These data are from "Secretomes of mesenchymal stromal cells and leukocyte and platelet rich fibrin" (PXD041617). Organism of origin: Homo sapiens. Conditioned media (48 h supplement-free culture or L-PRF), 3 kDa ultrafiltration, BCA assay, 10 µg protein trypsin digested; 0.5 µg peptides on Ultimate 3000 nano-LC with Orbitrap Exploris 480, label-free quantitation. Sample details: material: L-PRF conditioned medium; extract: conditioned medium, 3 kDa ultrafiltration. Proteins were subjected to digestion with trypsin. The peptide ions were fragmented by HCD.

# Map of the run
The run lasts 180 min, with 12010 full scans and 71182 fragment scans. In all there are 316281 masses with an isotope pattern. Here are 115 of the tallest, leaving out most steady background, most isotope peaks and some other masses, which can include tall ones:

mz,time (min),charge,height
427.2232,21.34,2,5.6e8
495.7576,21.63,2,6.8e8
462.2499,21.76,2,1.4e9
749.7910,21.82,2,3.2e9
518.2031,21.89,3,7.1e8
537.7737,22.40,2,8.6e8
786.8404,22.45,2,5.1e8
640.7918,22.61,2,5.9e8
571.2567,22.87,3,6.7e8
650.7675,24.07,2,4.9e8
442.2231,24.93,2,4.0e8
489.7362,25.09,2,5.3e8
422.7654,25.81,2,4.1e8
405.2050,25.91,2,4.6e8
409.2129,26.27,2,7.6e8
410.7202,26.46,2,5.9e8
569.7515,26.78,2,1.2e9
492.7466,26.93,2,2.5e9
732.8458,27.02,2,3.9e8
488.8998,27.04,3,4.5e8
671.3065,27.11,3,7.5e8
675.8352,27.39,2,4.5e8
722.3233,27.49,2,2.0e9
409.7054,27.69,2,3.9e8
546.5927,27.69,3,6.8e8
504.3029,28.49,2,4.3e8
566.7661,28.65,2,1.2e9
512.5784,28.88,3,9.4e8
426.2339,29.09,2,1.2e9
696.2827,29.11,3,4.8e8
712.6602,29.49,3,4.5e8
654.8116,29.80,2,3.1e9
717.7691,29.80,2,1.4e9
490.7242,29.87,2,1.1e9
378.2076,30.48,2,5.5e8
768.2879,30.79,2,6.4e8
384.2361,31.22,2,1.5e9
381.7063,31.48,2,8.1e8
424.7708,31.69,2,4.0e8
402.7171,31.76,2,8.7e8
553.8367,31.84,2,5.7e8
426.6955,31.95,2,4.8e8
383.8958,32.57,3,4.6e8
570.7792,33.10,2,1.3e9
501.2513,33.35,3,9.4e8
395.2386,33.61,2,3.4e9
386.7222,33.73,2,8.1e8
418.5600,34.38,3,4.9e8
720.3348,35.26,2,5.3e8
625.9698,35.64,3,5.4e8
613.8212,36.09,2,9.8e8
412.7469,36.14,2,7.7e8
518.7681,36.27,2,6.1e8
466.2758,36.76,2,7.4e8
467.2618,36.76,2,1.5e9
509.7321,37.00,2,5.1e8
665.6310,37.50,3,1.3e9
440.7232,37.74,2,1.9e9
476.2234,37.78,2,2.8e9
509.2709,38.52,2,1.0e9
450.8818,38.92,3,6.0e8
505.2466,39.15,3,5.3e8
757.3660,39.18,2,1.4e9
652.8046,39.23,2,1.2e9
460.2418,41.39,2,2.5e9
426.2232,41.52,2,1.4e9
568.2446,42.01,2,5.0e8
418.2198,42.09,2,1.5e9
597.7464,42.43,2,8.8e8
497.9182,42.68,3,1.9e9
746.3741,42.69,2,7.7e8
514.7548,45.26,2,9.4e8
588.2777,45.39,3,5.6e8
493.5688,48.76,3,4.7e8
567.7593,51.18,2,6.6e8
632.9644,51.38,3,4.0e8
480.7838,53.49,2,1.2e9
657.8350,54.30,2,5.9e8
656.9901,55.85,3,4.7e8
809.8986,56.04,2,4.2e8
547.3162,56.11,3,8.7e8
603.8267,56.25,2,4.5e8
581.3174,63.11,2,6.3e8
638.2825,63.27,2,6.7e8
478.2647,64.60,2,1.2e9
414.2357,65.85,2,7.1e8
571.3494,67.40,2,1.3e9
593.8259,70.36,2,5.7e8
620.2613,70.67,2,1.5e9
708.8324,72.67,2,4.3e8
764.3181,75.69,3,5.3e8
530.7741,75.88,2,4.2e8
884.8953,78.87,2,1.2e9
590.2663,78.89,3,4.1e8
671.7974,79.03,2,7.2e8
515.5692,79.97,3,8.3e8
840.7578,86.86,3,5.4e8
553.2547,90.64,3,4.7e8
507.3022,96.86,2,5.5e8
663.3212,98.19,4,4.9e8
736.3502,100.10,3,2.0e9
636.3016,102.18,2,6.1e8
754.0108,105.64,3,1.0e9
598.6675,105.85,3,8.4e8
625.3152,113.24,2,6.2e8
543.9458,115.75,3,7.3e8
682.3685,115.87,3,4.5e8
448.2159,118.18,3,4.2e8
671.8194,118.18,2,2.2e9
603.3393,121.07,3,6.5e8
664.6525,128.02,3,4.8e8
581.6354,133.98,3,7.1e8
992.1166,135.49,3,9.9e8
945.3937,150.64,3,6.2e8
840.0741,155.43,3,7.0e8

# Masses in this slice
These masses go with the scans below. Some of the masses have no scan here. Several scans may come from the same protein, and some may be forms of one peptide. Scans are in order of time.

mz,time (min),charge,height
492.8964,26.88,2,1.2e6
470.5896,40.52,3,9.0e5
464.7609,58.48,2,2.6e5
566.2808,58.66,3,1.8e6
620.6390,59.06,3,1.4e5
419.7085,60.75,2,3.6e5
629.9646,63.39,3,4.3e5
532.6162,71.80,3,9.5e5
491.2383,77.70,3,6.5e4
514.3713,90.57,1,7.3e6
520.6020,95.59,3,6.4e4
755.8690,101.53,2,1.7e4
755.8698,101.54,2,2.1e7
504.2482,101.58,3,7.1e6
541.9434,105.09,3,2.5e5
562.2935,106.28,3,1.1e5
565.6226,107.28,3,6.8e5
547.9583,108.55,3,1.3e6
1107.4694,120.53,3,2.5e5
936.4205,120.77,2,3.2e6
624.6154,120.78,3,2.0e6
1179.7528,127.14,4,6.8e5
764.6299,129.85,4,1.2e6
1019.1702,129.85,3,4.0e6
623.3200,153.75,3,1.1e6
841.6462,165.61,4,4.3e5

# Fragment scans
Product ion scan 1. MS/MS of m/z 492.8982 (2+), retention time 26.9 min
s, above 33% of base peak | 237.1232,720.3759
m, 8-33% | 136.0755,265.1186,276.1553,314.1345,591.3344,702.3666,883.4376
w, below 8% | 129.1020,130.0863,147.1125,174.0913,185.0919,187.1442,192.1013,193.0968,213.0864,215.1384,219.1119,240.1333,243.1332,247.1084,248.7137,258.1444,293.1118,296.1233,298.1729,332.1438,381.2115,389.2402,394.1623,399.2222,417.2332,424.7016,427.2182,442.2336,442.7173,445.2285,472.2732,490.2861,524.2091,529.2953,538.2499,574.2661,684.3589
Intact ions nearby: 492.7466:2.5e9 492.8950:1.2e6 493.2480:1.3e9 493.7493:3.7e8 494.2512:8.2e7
Peak assignments: no ion series assigned
Peptide: no reliable match
Some peaks fit a peptide that may have been co-isolated: TYETTLEK [z=2] - 147.1125 = y1; 265.1186 = b2; 276.1553 = y2; 389.2402 = y3; 394.1623 = b3; 490.2861 = y4; 591.3344 = y5; 720.3759 = y6; 883.4376 = y7

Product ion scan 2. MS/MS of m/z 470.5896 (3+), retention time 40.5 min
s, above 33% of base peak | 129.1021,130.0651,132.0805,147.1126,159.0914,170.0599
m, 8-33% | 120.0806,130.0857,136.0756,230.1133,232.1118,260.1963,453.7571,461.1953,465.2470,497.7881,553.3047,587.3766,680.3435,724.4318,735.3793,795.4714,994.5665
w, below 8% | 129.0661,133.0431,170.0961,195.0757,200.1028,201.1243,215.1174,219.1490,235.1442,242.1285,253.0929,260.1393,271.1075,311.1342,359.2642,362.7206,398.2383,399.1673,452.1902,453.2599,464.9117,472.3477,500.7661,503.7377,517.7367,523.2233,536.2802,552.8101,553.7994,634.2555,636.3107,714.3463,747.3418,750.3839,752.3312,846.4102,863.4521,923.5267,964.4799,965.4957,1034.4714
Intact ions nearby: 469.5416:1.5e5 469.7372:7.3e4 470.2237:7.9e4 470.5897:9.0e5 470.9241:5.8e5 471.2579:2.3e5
Peak assignments: 129.1021 = y1-H2O; 130.0857 = y1-NH3; 147.1126 = y1; 159.0914 = imm. W; 200.1028 = int QA; 230.1133 = int TQ; 253.0929 = int HD; 260.1393 = a2; 260.1963 = y2; 359.2642 = y3; 362.7206 = y6++; 398.2383 = y7++; 399.1673 = b3-NH3; 452.1902 = int QAHD; 453.2599 = y8-H2O++; 453.7571 = y8-NH3++; 461.1953 = b8-NH3++; 464.9117 = prec-NH3+++; 465.2470 = int HDLV; 472.3477 = y4; 497.7881 = y9++; 517.7367 = b9-NH3++; 552.8101 = y10-H2O++; 553.3047 = y10-NH3++; 587.3766 = y5; 724.4318 = y6; 795.4714 = y7; 923.5267 = y8; 994.5665 = y9; 1034.4714 = b9-NH3
Peptide: WTQAQAHDLVIK
Confidence: 0.99

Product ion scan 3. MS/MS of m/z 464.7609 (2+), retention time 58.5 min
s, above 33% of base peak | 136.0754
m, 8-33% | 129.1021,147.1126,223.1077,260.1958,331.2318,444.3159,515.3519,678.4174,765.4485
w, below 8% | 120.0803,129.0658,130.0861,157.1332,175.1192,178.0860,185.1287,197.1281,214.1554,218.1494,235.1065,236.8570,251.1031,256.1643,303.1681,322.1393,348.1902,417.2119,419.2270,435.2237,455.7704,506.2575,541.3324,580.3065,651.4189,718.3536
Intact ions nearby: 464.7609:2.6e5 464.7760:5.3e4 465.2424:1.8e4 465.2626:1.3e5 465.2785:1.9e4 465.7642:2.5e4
Peak assignments: 129.1021 = y1-H2O; 130.0861 = y1-NH3; 136.0754 = imm. Y; 147.1126 = y1; 157.1332 = int AL-CO; 185.1287 = int AL; 223.1077 = a2; 235.1065 = int YA; 251.1031 = b2; 256.1643 = int ALA; 260.1958 = y2; 322.1393 = int SYA; 331.2318 = y3; 348.1902 = int YAL; 419.2270 = int YALA; 435.2237 = int SYAL; 444.3159 = y4; 515.3519 = y5; 678.4174 = y6; 765.4485 = y7
Peptide: YSYALALK
Confidence: 0.99

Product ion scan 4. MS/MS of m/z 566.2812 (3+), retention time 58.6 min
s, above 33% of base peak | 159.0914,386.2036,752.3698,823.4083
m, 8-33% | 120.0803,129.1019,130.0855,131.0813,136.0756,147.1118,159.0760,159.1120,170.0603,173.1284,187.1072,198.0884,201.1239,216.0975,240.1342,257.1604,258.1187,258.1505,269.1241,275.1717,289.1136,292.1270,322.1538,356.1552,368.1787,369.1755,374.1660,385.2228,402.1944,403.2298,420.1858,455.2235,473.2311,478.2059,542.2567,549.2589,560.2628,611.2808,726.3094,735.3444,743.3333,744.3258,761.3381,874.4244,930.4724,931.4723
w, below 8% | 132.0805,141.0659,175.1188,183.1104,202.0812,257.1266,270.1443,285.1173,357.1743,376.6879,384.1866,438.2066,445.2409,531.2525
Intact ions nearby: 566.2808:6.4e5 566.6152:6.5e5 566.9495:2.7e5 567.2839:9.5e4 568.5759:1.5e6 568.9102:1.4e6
Peak assignments: 129.1019 = y1-H2O; 130.0855 = y1-NH3; 131.0813 = a2; 136.0756 = imm. Y; 141.0659 = b2-H2O; 147.1118 = y1; 159.0760 = b2; 159.0914 = imm. W; 159.1120 = int SV-CO; 187.1072 = int SV; 198.0884 = int SQ-H2O; 202.0812 = int SN; 216.0975 = int SQ; 257.1604 = y2-H2O; 269.1241 = b3-H2O; 275.1717 = y2; 289.1136 = int SSN; 292.1270 = int YQ; 356.1552 = b4-H2O; 368.1787 = y5-NH3++; 374.1660 = b4; 376.6879 = y5++; 386.2036 = y3-NH3; 402.1944 = int SQSV; 403.2298 = y3; 420.1858 = int YQQ; 445.2409 = a5; 455.2235 = b5-H2O; 473.2311 = b5; 478.2059 = int WYQ; 542.2567 = b6-H2O; 549.2589 = y4-NH3; 560.2628 = b6; 735.3444 = y5-NH3; 743.3333 = b8-H2O; 752.3698 = y5; 761.3381 = b8; 823.4083 = y6; 874.4244 = b9
Peptide: ASQSVSSNLAWYQQK
Confidence: 0.99

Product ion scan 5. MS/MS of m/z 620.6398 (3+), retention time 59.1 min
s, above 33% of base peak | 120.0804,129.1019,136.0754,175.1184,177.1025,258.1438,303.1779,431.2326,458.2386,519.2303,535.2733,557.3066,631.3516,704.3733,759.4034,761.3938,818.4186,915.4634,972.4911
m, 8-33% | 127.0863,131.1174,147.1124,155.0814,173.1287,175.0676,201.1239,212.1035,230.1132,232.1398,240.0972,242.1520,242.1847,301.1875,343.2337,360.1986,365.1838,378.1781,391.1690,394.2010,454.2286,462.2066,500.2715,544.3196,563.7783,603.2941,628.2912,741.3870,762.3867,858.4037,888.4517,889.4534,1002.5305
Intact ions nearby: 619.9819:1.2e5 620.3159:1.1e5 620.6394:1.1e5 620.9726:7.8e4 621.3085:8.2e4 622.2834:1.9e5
Peak assignments: 120.0804 = imm. F; 127.0863 = int GP-CO; 129.1019 = y1-H2O; 136.0754 = imm. Y; 147.1124 = y1; 155.0814 = int GP; 212.1035 = int GGP; 258.1438 = b3; 301.1875 = y3; 458.2386 = y10++; 535.2733 = y12++; 557.3066 = y6; 563.7783 = y13++; 704.3733 = y7; 761.3938 = y8; 818.4186 = y9; 915.4634 = y10; 972.4911 = y11
Peptide: SGLYQGAGGPGPGGFGAQGPK
Confidence: 0.99

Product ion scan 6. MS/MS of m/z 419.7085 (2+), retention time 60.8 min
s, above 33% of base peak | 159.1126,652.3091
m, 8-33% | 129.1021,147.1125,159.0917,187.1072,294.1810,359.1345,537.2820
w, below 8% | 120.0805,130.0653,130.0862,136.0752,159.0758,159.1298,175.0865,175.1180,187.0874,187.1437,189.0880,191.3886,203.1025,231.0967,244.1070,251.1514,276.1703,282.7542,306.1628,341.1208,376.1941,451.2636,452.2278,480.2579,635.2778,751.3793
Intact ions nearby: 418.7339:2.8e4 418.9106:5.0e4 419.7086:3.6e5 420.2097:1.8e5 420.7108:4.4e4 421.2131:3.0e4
Peak assignments: 120.0805 = imm. F; 129.1021 = y1-H2O; 130.0862 = y1-NH3; 147.1125 = y1; 159.0917 = imm. W; 159.1126 = a2; 187.1072 = b2; 244.1070 = int GW; 276.1703 = y2-H2O; 294.1810 = y2; 359.1345 = int DGW; 376.1941 = y6++; 480.2579 = y3; 537.2820 = y4; 635.2778 = y5-NH3; 652.3091 = y5; 751.3793 = y6
Peptide: SVDGWFK
Confidence: 0.99

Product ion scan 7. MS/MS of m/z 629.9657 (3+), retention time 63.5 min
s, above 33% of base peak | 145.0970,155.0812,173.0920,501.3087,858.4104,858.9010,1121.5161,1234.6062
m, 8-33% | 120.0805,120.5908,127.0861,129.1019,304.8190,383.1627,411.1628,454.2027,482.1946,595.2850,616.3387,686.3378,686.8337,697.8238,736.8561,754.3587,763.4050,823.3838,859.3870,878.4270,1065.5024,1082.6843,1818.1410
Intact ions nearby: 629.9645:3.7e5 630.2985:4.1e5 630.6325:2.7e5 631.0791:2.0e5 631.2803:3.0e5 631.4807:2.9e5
Peak assignments: 120.0805 = imm. F; 145.0970 = a2; 155.0812 = b2-H2O; 173.0920 = b2; 411.1628 = int GDTH; 501.3087 = y4; 616.3387 = y5; 686.3378 = y12++; 686.8337 = y12++ 13C; 736.8561 = y13++; 763.4050 = y6; 858.4104 = y16++; 878.4270 = y7; 1121.5161 = y10; 1234.6062 = y11
Peptide: ATAGDTHLGGEDFDNRLV
Confidence: 0.99

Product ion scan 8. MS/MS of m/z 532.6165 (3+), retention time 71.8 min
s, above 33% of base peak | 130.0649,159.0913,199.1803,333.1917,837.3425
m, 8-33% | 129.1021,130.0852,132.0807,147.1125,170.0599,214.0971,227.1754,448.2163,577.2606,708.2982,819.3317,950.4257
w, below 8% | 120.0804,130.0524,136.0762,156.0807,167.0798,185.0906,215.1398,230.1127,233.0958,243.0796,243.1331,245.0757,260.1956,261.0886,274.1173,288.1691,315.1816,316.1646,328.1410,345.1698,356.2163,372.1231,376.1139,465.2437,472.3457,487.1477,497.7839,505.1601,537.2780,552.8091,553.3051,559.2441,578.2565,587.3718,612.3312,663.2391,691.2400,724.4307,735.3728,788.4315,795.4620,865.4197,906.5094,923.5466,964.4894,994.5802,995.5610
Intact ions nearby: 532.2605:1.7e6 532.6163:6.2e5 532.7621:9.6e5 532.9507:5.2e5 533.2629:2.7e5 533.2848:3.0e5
Relative to scan 2, the neutral mass is about 186.08 Da heavier. Recurring here: scan 2's y1, y2, y4, y5, y6, y7, y9 and y9++.
Peak assignments: 129.1021 = y1-H2O; 130.0852 = y1-NH3; 147.1125 = y1; 159.0913 = imm. W; 260.1956 = y2; 345.1698 = a2; 465.2437 = int HDLV; 472.3457 = y4; 497.7839 = y9++; 552.8091 = y10-H2O++; 553.3051 = y10-NH3++; 587.3718 = y5; 612.3312 = y11++; 724.4307 = y6; 795.4620 = y7; 906.5094 = y8-NH3; 994.5802 = y9
Peptide: WWTQAQAHDLVIK
Confidence: 0.99

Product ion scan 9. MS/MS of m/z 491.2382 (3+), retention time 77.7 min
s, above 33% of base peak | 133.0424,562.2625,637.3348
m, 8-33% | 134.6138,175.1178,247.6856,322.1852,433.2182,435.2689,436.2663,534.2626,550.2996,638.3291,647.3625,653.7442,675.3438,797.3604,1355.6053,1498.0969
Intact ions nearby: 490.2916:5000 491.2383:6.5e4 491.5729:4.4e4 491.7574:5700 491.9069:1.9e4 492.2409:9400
Peak assignments: 133.0424 = imm. C(cam); 175.1178 = y1; 322.1852 = y2; 433.2182 = b3; 435.2689 = y3; 534.2626 = a4; 550.2996 = y4; 562.2625 = b4; 637.3348 = y5; 675.3438 = b5; 797.3604 = y6
Peptide: RFEELC[Carbamidomethyl]SDLFR
Confidence: 0.99

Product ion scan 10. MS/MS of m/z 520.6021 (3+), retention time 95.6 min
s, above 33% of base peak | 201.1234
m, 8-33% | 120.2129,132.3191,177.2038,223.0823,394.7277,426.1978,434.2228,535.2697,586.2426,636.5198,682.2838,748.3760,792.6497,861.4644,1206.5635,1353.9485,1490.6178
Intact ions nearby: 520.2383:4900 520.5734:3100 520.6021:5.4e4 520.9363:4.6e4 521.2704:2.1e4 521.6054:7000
Peak assignments: 201.1234 = a2; 434.2228 = y4; 535.2697 = y5; 586.2426 = b6; 748.3760 = y7; 861.4644 = y8
Peptide: DIDANGILNVTATDK
Confidence: 0.90

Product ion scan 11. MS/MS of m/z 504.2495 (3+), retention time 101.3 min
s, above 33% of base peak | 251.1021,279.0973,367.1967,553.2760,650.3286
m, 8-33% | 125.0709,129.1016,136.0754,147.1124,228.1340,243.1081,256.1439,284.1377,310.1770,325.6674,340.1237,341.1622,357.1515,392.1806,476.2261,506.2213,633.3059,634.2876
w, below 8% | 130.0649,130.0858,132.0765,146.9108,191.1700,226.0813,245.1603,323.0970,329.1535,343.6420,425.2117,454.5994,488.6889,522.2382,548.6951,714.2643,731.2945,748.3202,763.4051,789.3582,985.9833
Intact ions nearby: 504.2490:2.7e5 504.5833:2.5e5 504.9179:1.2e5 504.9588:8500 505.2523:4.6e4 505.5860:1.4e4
Peak assignments: 129.1016 = y1-H2O; 130.0858 = y1-NH3; 136.0754 = imm. Y; 147.1124 = y1; 228.1340 = int IN; 243.1081 = int NQ; 251.1021 = a2; 256.1439 = int PW-CO; 279.0973 = b2; 284.1377 = int PW; 310.1770 = y2; 325.6674 = y5++; 341.1622 = int PWG; 357.1515 = int NQN; 367.1967 = y3; 392.1806 = b3; 506.2213 = b4; 553.2760 = y4; 633.3059 = y5-NH3; 634.2876 = b5; 650.3286 = y5; 731.2945 = b6-NH3; 748.3202 = b6; 763.4051 = y6
Peptide: DYINQNLPWGYK
Confidence: 0.99

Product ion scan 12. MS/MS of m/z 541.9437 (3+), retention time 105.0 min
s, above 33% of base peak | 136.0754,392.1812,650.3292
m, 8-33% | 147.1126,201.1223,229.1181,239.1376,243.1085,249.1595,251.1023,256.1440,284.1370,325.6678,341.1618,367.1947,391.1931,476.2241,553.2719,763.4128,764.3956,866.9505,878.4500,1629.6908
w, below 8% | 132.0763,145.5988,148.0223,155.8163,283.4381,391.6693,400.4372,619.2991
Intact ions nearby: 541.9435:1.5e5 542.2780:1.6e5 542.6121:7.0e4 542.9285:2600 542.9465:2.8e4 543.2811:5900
Against scan 11, this peptide measures about 113.08 Da heavier. Recurring here: that scan's y1, y3, y4, y5, y5++ and y6. Moved by the same mass: that scan's b2 to 392.1812 (b3 here).
Peak assignments: 136.0754 = imm. Y; 147.1126 = y1; 201.1223 = a2; 229.1181 = b2; 243.1085 = int NQ; 256.1440 = int PW-CO; 284.1370 = int PW; 325.6678 = y5++; 341.1618 = int PWG; 367.1947 = y3; 392.1812 = b3; 553.2719 = y4; 650.3292 = y5; 763.4128 = y6
Peptide: IDYINQNLPWGYK
Confidence: 0.99

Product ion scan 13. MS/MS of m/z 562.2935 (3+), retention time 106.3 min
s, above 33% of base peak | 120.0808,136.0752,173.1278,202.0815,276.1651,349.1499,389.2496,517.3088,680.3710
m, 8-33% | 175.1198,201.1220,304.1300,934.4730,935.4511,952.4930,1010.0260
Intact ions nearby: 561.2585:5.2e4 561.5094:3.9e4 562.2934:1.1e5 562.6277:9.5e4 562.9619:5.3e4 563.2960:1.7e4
Peak assignments: 120.0808 = imm. F; 136.0752 = imm. Y; 173.1278 = int LS-CO; 175.1198 = y1; 201.1220 = int LS; 202.0815 = b2; 276.1651 = y2; 349.1499 = b3; 389.2496 = y3; 517.3088 = y4; 680.3710 = y5; 934.4730 = y8-H2O; 935.4511 = y8-NH3
Peptide: SNFLSLAGNTYQLTR
Confidence: 0.99

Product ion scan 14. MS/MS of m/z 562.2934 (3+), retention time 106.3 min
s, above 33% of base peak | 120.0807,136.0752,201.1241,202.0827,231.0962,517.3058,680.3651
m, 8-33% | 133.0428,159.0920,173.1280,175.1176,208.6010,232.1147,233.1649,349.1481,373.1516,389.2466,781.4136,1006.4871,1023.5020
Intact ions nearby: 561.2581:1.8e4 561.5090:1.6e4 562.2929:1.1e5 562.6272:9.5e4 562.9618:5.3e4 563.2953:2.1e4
Same precursor as scan 13 and at about the same time. Recurring here: that scan's b2, b3, y1, y3, y4 and y5.
Peak assignments: 120.0807 = imm. F; 136.0752 = imm. Y; 175.1176 = y1; 202.0827 = b2; 349.1481 = b3; 389.2466 = y3; 517.3058 = y4; 680.3651 = y5; 781.4136 = y6; 1006.4871 = y9-NH3; 1023.5020 = y9
Peptide: SNFLSLAGNTYQLTR
Confidence: 0.99

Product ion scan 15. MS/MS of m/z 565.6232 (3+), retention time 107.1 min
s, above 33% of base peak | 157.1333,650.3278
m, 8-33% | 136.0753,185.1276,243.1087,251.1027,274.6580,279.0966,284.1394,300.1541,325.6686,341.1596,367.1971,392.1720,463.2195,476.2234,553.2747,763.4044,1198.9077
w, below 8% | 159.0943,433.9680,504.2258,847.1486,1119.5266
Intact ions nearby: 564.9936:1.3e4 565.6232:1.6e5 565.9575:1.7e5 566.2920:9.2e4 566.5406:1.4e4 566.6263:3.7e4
Against scan 12, the neutral mass is about 71.04 Da heavier. The peaks in common include scan 12's y3, y4, y5, y5++ and y6. Shifted by that mass: scan 12's b2 to 300.1541 (b3 here), b3 to 463.2195 (b4 here).
Peak assignments: 136.0753 = imm. Y; 157.1333 = a2; 185.1276 = b2; 243.1087 = int NQ; 251.1027 = int DY-CO; 279.0966 = int DY; 284.1394 = int PW; 300.1541 = b3; 325.6686 = y5++; 341.1596 = int PWG; 367.1971 = y3; 463.2195 = b4; 504.2258 = int PWGY; 553.2747 = y4; 650.3278 = y5; 763.4044 = y6
Peptide: AIDYINQNLPWGYK
Confidence: 0.99

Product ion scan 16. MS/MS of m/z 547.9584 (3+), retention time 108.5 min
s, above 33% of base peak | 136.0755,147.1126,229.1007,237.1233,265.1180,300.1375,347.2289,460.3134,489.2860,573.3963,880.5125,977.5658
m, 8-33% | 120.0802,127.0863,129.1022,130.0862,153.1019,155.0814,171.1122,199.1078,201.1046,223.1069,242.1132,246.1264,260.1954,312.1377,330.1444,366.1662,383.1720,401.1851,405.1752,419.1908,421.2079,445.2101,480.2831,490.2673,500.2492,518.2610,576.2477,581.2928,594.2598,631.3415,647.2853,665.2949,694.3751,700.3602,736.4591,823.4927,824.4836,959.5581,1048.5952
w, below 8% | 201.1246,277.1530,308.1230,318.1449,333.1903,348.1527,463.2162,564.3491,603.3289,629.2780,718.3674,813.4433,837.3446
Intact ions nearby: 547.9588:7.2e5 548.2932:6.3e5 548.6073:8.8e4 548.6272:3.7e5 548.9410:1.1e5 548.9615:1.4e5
Peak assignments: no ion series assigned
Peptide: no reliable match

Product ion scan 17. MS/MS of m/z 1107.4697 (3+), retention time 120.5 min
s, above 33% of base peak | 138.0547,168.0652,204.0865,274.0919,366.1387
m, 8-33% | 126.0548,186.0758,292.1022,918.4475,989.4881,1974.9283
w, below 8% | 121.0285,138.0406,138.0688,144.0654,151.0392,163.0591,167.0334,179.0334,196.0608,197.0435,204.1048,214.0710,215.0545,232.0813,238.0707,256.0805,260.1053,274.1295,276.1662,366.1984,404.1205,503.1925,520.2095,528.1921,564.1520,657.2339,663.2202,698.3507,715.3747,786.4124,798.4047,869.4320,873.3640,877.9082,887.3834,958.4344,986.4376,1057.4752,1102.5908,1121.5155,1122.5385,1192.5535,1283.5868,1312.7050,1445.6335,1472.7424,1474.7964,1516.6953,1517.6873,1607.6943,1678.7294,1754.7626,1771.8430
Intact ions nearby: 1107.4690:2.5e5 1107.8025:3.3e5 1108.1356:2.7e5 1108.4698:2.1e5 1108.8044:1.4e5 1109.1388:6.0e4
Peak assignments: 138.0547 = oxonium HexNAc fragment; 144.0654 = oxonium HexNAc fragment; 168.0652 = oxonium HexNAc-2H2O; 186.0758 = oxonium HexNAc-H2O; 204.0865 = oxonium HexNAc; 260.1053 = b2; 274.0919 = oxonium NeuAc-H2O; 276.1662 = y2; 292.1022 = oxonium NeuAc; 366.1387 = oxonium HexHexNAc; 404.1205 = int C[Carbamidomethyl]QD; 503.1925 = b4; 528.1921 = oxonium Hex2HexNAc; 564.1520 = int C[Carbamidomethyl]QDC[Carbamidomethyl]; 657.2339 = oxonium HexHexNAcNeuAc; 663.2202 = b5; 698.3507 = y6-NH3; 715.3747 = y6; 786.4124 = y7; 873.3640 = b7; 986.4376 = b8; 1057.4752 = b9; 1771.8430 = Y0; 1974.9283 = Y1
Peptide: VC[Carbamidomethyl]QDC[Carbamidomethyl]PLLAPLN[Glycan:HexNAc3Hex4NeuAc1]DTR
Confidence: 0.90

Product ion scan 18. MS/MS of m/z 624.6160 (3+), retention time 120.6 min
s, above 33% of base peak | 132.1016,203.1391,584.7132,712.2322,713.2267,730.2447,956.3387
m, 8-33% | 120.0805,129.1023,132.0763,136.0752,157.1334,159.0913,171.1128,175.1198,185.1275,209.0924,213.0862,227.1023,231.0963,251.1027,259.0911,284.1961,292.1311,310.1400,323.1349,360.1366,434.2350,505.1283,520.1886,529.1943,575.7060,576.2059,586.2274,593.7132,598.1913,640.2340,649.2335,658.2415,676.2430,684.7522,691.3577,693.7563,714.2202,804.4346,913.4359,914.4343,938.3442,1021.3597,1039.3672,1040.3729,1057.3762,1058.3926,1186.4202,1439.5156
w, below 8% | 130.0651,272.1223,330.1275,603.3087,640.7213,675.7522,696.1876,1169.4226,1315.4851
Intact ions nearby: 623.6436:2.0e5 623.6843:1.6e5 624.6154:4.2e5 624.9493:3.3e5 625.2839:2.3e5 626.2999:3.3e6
Peak assignments: 132.1016 = y1; 171.1128 = int VA; 185.1275 = y2-H2O; 203.1391 = y2; 209.0924 = b2-NH3; 213.0862 = int DP; 227.1023 = int PE; 231.0963 = int ET; 259.0911 = int EE; 272.1223 = int EAA; 284.1961 = y3-H2O; 323.1349 = b3-NH3; 330.1275 = int EEA; 360.1366 = int ETE; 598.1913 = b5-NH3; 712.2322 = b6-H2O; 713.2267 = b6-NH3; 730.2447 = b6; 956.3387 = b8; 1039.3672 = b9-H2O; 1040.3729 = b9-NH3; 1057.3762 = b9; 1186.4202 = b10; 1315.4851 = b11; 1439.5156 = b13-H2O
Peptide: QPNC[Carbamidomethyl]DDPETEEAALVAI
Confidence: 0.90

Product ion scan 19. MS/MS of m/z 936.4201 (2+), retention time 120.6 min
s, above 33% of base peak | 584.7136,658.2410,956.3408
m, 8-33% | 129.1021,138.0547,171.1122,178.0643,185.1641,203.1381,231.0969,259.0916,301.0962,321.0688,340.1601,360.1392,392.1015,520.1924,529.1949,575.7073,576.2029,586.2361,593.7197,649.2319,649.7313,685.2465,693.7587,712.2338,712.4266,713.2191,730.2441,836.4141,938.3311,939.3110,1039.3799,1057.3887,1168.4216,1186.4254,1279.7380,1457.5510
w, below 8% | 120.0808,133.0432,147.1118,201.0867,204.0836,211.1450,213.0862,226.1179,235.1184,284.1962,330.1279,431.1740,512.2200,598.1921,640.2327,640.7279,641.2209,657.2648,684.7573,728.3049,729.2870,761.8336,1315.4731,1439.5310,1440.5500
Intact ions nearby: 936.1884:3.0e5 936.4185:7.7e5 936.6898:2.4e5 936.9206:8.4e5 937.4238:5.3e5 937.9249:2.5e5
The same neutral mass as scan 18, in a different charge state and at about the same time. The peaks in common include scan 18's b6, b8, b9, b10, b11 and y2.
Peak assignments: 133.0432 = imm. C(cam); 203.1381 = y2; 226.1179 = b2; 284.1962 = y3-H2O; 330.1279 = int EEA; 340.1601 = b3; 360.1392 = int ETE; 431.1740 = int TEEA; 586.2361 = int PETEE; 598.1921 = b5-NH3; 712.2338 = b6-H2O; 713.2191 = b6-NH3; 730.2441 = b6; 938.3311 = b8-H2O; 939.3110 = b8-NH3; 956.3408 = b8; 1039.3799 = b9-H2O; 1057.3887 = b9; 1168.4216 = b10-H2O; 1186.4254 = b10; 1315.4731 = b11; 1439.5310 = b13-H2O; 1457.5510 = b13
Peptide: QPNC[Carbamidomethyl]DDPETEEAALVAI
Confidence: 0.99

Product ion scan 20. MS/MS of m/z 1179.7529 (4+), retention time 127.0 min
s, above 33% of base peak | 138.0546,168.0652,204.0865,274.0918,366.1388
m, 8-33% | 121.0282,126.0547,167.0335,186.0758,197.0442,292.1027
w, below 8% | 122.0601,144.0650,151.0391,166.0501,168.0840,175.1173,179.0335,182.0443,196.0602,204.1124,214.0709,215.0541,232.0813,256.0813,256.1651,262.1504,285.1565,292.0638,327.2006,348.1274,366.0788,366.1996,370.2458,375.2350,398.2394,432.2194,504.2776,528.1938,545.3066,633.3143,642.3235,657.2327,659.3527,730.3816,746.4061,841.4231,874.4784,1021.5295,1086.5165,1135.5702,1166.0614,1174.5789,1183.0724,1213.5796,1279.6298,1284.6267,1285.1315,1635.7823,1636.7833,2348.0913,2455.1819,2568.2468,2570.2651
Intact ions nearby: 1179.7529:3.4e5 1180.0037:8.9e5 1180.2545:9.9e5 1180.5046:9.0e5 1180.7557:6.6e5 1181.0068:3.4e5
Peak assignments: 138.0546 = oxonium HexNAc fragment; 144.0650 = oxonium HexNAc fragment; 168.0652 = oxonium HexNAc-2H2O; 175.1173 = y1; 186.0758 = oxonium HexNAc-H2O; 204.0865 = oxonium HexNAc; 256.1651 = b3; 262.1504 = y2; 327.2006 = b4; 366.1388 = oxonium HexHexNAc; 370.2458 = a5; 375.2350 = y3; 398.2394 = b5; 504.2776 = y4; 528.1938 = oxonium Hex2HexNAc; 545.3066 = b6; 633.3143 = y5; 642.3235 = b7-NH3; 659.3527 = b7; 730.3816 = b8; 746.4061 = y6; 841.4231 = b9-NH3; 874.4784 = y7; 1021.5295 = y8; 1086.5165 = b11; 1135.5702 = y9; 1183.0724 = Y0++; 1213.5796 = b13-NH3; 1279.6298 = y11; 1284.6267 = Y1++; 1285.1315 = Y1++ 13C; 1635.7823 = y14; 1636.7833 = y14 13C; 2568.2468 = Y1
Peptide: AALAAFNAQNNGSNFQLEEISR with an N-glycan of about 2351 Da, composition not settled
Confidence: 0.90

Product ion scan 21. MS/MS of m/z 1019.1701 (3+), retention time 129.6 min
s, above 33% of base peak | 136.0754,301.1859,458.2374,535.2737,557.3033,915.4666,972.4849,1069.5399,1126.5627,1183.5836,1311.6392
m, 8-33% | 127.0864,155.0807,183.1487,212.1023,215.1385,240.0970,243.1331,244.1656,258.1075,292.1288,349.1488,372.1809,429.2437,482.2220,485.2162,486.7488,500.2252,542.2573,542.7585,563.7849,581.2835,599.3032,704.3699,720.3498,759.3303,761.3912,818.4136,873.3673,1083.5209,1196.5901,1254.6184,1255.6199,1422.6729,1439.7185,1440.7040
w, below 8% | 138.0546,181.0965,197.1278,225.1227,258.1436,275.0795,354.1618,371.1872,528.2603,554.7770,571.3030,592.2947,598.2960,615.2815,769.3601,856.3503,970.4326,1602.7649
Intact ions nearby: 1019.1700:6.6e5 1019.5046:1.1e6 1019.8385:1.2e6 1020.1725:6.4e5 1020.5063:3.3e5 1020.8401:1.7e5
Against scan 5, this peptide measures about 1195.59 Da heavier. Shared peaks include scan 5's y7, y8, y9, y10, y10++, y11, y12++ and y13++.
Peak assignments: 127.0864 = int GP-CO; 136.0754 = imm. Y; 155.0807 = int GP; 212.1023 = int NP; 215.1385 = a2; 225.1227 = b2-H2O; 240.0970 = int EQ-H2O; 243.1331 = b2; 244.1656 = y2; 258.1075 = int EQ; 258.1436 = int ISG; 275.0795 = int C[Carbamidomethyl]N; 292.1288 = int YQ; 301.1859 = y3; 349.1488 = int YQG; 354.1618 = b3-H2O; 429.2437 = y4; 458.2374 = y10++; 482.2220 = b4-H2O; 485.2162 = int C[Carbamidomethyl]NPI; 486.7488 = y11++; 535.2737 = y12++; 557.3033 = y6; 563.7849 = y13++; 571.3030 = a5; 592.2947 = y14++; 599.3032 = b5; 704.3699 = y7; 720.3498 = y17++; 759.3303 = b6; 761.3912 = y8; 818.4136 = y9; 856.3503 = b7-NH3; 873.3673 = b7; 915.4666 = y10; 970.4326 = b8; 972.4849 = y11; 1069.5399 = y12; 1083.5209 = b9; 1126.5627 = y13; 1183.5836 = y14; 1196.5901 = b10; 1254.6184 = y15; 1255.6199 = y15 13C; 1311.6392 = y16; 1422.6729 = y17-NH3; 1602.7649 = y18
Peptide: ELEQVC[Carbamidomethyl]NPIISGLYQGAGGPGPGGFGAQGPK
Confidence: 0.99

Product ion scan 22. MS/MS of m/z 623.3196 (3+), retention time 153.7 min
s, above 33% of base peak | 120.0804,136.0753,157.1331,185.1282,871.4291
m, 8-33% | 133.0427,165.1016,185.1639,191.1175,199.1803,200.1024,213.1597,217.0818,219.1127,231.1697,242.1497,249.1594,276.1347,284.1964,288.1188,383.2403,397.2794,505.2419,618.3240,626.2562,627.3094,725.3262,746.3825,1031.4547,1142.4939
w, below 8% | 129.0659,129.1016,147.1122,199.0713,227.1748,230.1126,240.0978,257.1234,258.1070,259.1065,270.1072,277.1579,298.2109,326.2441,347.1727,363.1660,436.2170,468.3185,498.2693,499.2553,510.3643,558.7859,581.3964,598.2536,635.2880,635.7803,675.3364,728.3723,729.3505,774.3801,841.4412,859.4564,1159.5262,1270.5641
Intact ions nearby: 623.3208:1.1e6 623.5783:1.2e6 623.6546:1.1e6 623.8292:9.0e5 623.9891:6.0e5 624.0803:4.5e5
Peak assignments: 120.0804 = imm. F; 136.0753 = imm. Y; 213.1597 = y2-H2O; 230.1126 = int SAA; 231.1697 = y2; 242.1497 = int AIG; 259.1065 = b2-NH3; 270.1072 = int EAS-H2O; 276.1347 = b2; 288.1188 = int EAS; 363.1660 = b3; 505.2419 = b5; 618.3240 = b6; 675.3364 = b7; 728.3723 = b8-H2O; 729.3505 = b8-NH3; 746.3825 = b8; 859.4564 = b9
Peptide: FQSAAIGALQEASEAYLV
Confidence: 0.90

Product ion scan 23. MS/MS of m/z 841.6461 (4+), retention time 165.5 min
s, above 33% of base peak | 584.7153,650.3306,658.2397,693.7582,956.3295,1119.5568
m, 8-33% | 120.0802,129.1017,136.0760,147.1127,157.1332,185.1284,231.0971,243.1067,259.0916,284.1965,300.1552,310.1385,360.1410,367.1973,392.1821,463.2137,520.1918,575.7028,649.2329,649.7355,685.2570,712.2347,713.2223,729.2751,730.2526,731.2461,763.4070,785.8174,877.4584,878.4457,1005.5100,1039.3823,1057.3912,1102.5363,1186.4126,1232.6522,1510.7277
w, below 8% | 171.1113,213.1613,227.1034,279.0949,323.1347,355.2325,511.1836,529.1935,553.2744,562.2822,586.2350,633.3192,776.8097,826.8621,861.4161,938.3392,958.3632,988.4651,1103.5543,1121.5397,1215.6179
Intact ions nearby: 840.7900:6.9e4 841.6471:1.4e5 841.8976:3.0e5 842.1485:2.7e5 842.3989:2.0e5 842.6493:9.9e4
Compared with scan 18, the neutral mass is about 1491.73 Da heavier. Shared peaks include scan 18's b6, b8, b9 and b10.
Peak assignments: 129.1017 = y1-H2O; 136.0760 = imm. Y; 147.1127 = y1; 157.1332 = int AL-CO; 171.1113 = int VA; 185.1284 = int AL; 213.1613 = int LV; 227.1034 = int PE; 231.0971 = int ET; 243.1067 = int NQ; 259.0916 = int EE; 279.0949 = int DY; 284.1965 = int ALV; 300.1552 = int AID; 323.1347 = b3-NH3; 355.2325 = int AALV; 360.1410 = int ETE; 367.1973 = y3; 392.1821 = int IDY; 553.2744 = y4; 586.2350 = int PETEE; 650.3306 = y5; 712.2347 = b6-H2O; 713.2223 = b6-NH3; 730.2526 = b6; 763.4070 = y6; 877.4584 = y7; 938.3392 = b8-H2O; 956.3295 = b8; 1005.5100 = y8; 1039.3823 = b9-H2O; 1057.3912 = b9; 1102.5363 = y9-NH3; 1119.5568 = y9; 1186.4126 = b10; 1215.6179 = y10-NH3; 1232.6522 = y10; 1510.7277 = y12
Peptide: QPNC[Carbamidomethyl]DDPETEEAALVAIDYINQNLPWGYK
Confidence: 0.99

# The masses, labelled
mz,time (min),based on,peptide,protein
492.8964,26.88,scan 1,unknown,-
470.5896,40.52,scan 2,WTQAQAHDLVIK,APOL1
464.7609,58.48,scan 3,YSYALALK,NUDT5
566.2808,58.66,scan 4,ASQSVSSNLAWYQQK,IGKV3D-15 (or a close relative)
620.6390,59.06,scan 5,SGLYQGAGGPGPGGFGAQGPK,HSPA1A
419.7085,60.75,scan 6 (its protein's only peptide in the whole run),SVDGWFK,PRKCB (rests on one peptide)
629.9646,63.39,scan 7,ATAGDTHLGGEDFDNRLV,HSPA1A (or a close relative)
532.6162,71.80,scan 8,WWTQAQAHDLVIK,APOL1
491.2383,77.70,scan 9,RFEELC[Carbamidomethyl]SDLFR,HSPA1A (or a close relative)
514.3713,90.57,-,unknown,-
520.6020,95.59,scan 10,DIDANGILNVTATDK,HSPA1A (or a close relative)
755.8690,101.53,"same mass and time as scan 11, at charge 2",DYINQNLPWGYK,AHSG
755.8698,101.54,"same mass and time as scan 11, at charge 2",DYINQNLPWGYK,AHSG
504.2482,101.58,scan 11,DYINQNLPWGYK,AHSG
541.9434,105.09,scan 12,IDYINQNLPWGYK,AHSG
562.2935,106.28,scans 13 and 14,SNFLSLAGNTYQLTR,APOL1
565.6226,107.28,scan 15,AIDYINQNLPWGYK,AHSG
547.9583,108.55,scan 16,unknown,-
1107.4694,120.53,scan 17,VC[Carbamidomethyl]QDC[Carbamidomethyl]PLLAPLN[Glycan:HexNAc3Hex4NeuAc1]DTR,AHSG
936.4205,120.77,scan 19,QPNC[Carbamidomethyl]DDPETEEAALVAI,AHSG
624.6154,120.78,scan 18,QPNC[Carbamidomethyl]DDPETEEAALVAI,AHSG
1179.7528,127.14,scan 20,AALAAFNAQNNGSNFQLEEISR carrying about 2351 Da of N-glycan of unsettled composition,AHSG
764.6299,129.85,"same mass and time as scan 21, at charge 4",ELEQVC[Carbamidomethyl]NPIISGLYQGAGGPGPGGFGAQGPK,HSPA1A
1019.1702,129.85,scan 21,ELEQVC[Carbamidomethyl]NPIISGLYQGAGGPGPGGFGAQGPK,HSPA1A
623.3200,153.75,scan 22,FQSAAIGALQEASEAYLV,H3-3A (or a close relative)
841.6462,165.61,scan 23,QPNC[Carbamidomethyl]DDPETEEAALVAIDYINQNLPWGYK,AHSG

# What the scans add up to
- Scans 2, 8, 13 and 14: 3 peptides of Apolipoprotein L1 (APOL1, O14791). These scans cover residues 234-246 and 263-277 of its 398 residues.
- Scans 5, 7, 9, 10 and 21: 5 peptides of Heat shock 70 kDa protein 1A (HSPA1A, P0DMV8). These scans cover residues 221-238, 301-311, 479-493 and 598-628 of its 641 residues. 3 of the peptides could also come from a close relative.
- Scans 11, 12, 15, 17, 18, 19, 20 and 23: 7 peptides of Alpha-2-HS-glycoprotein (AHSG, P02765). These scans cover residues 29-57, 145-159 and 166-187 of its 367 residues.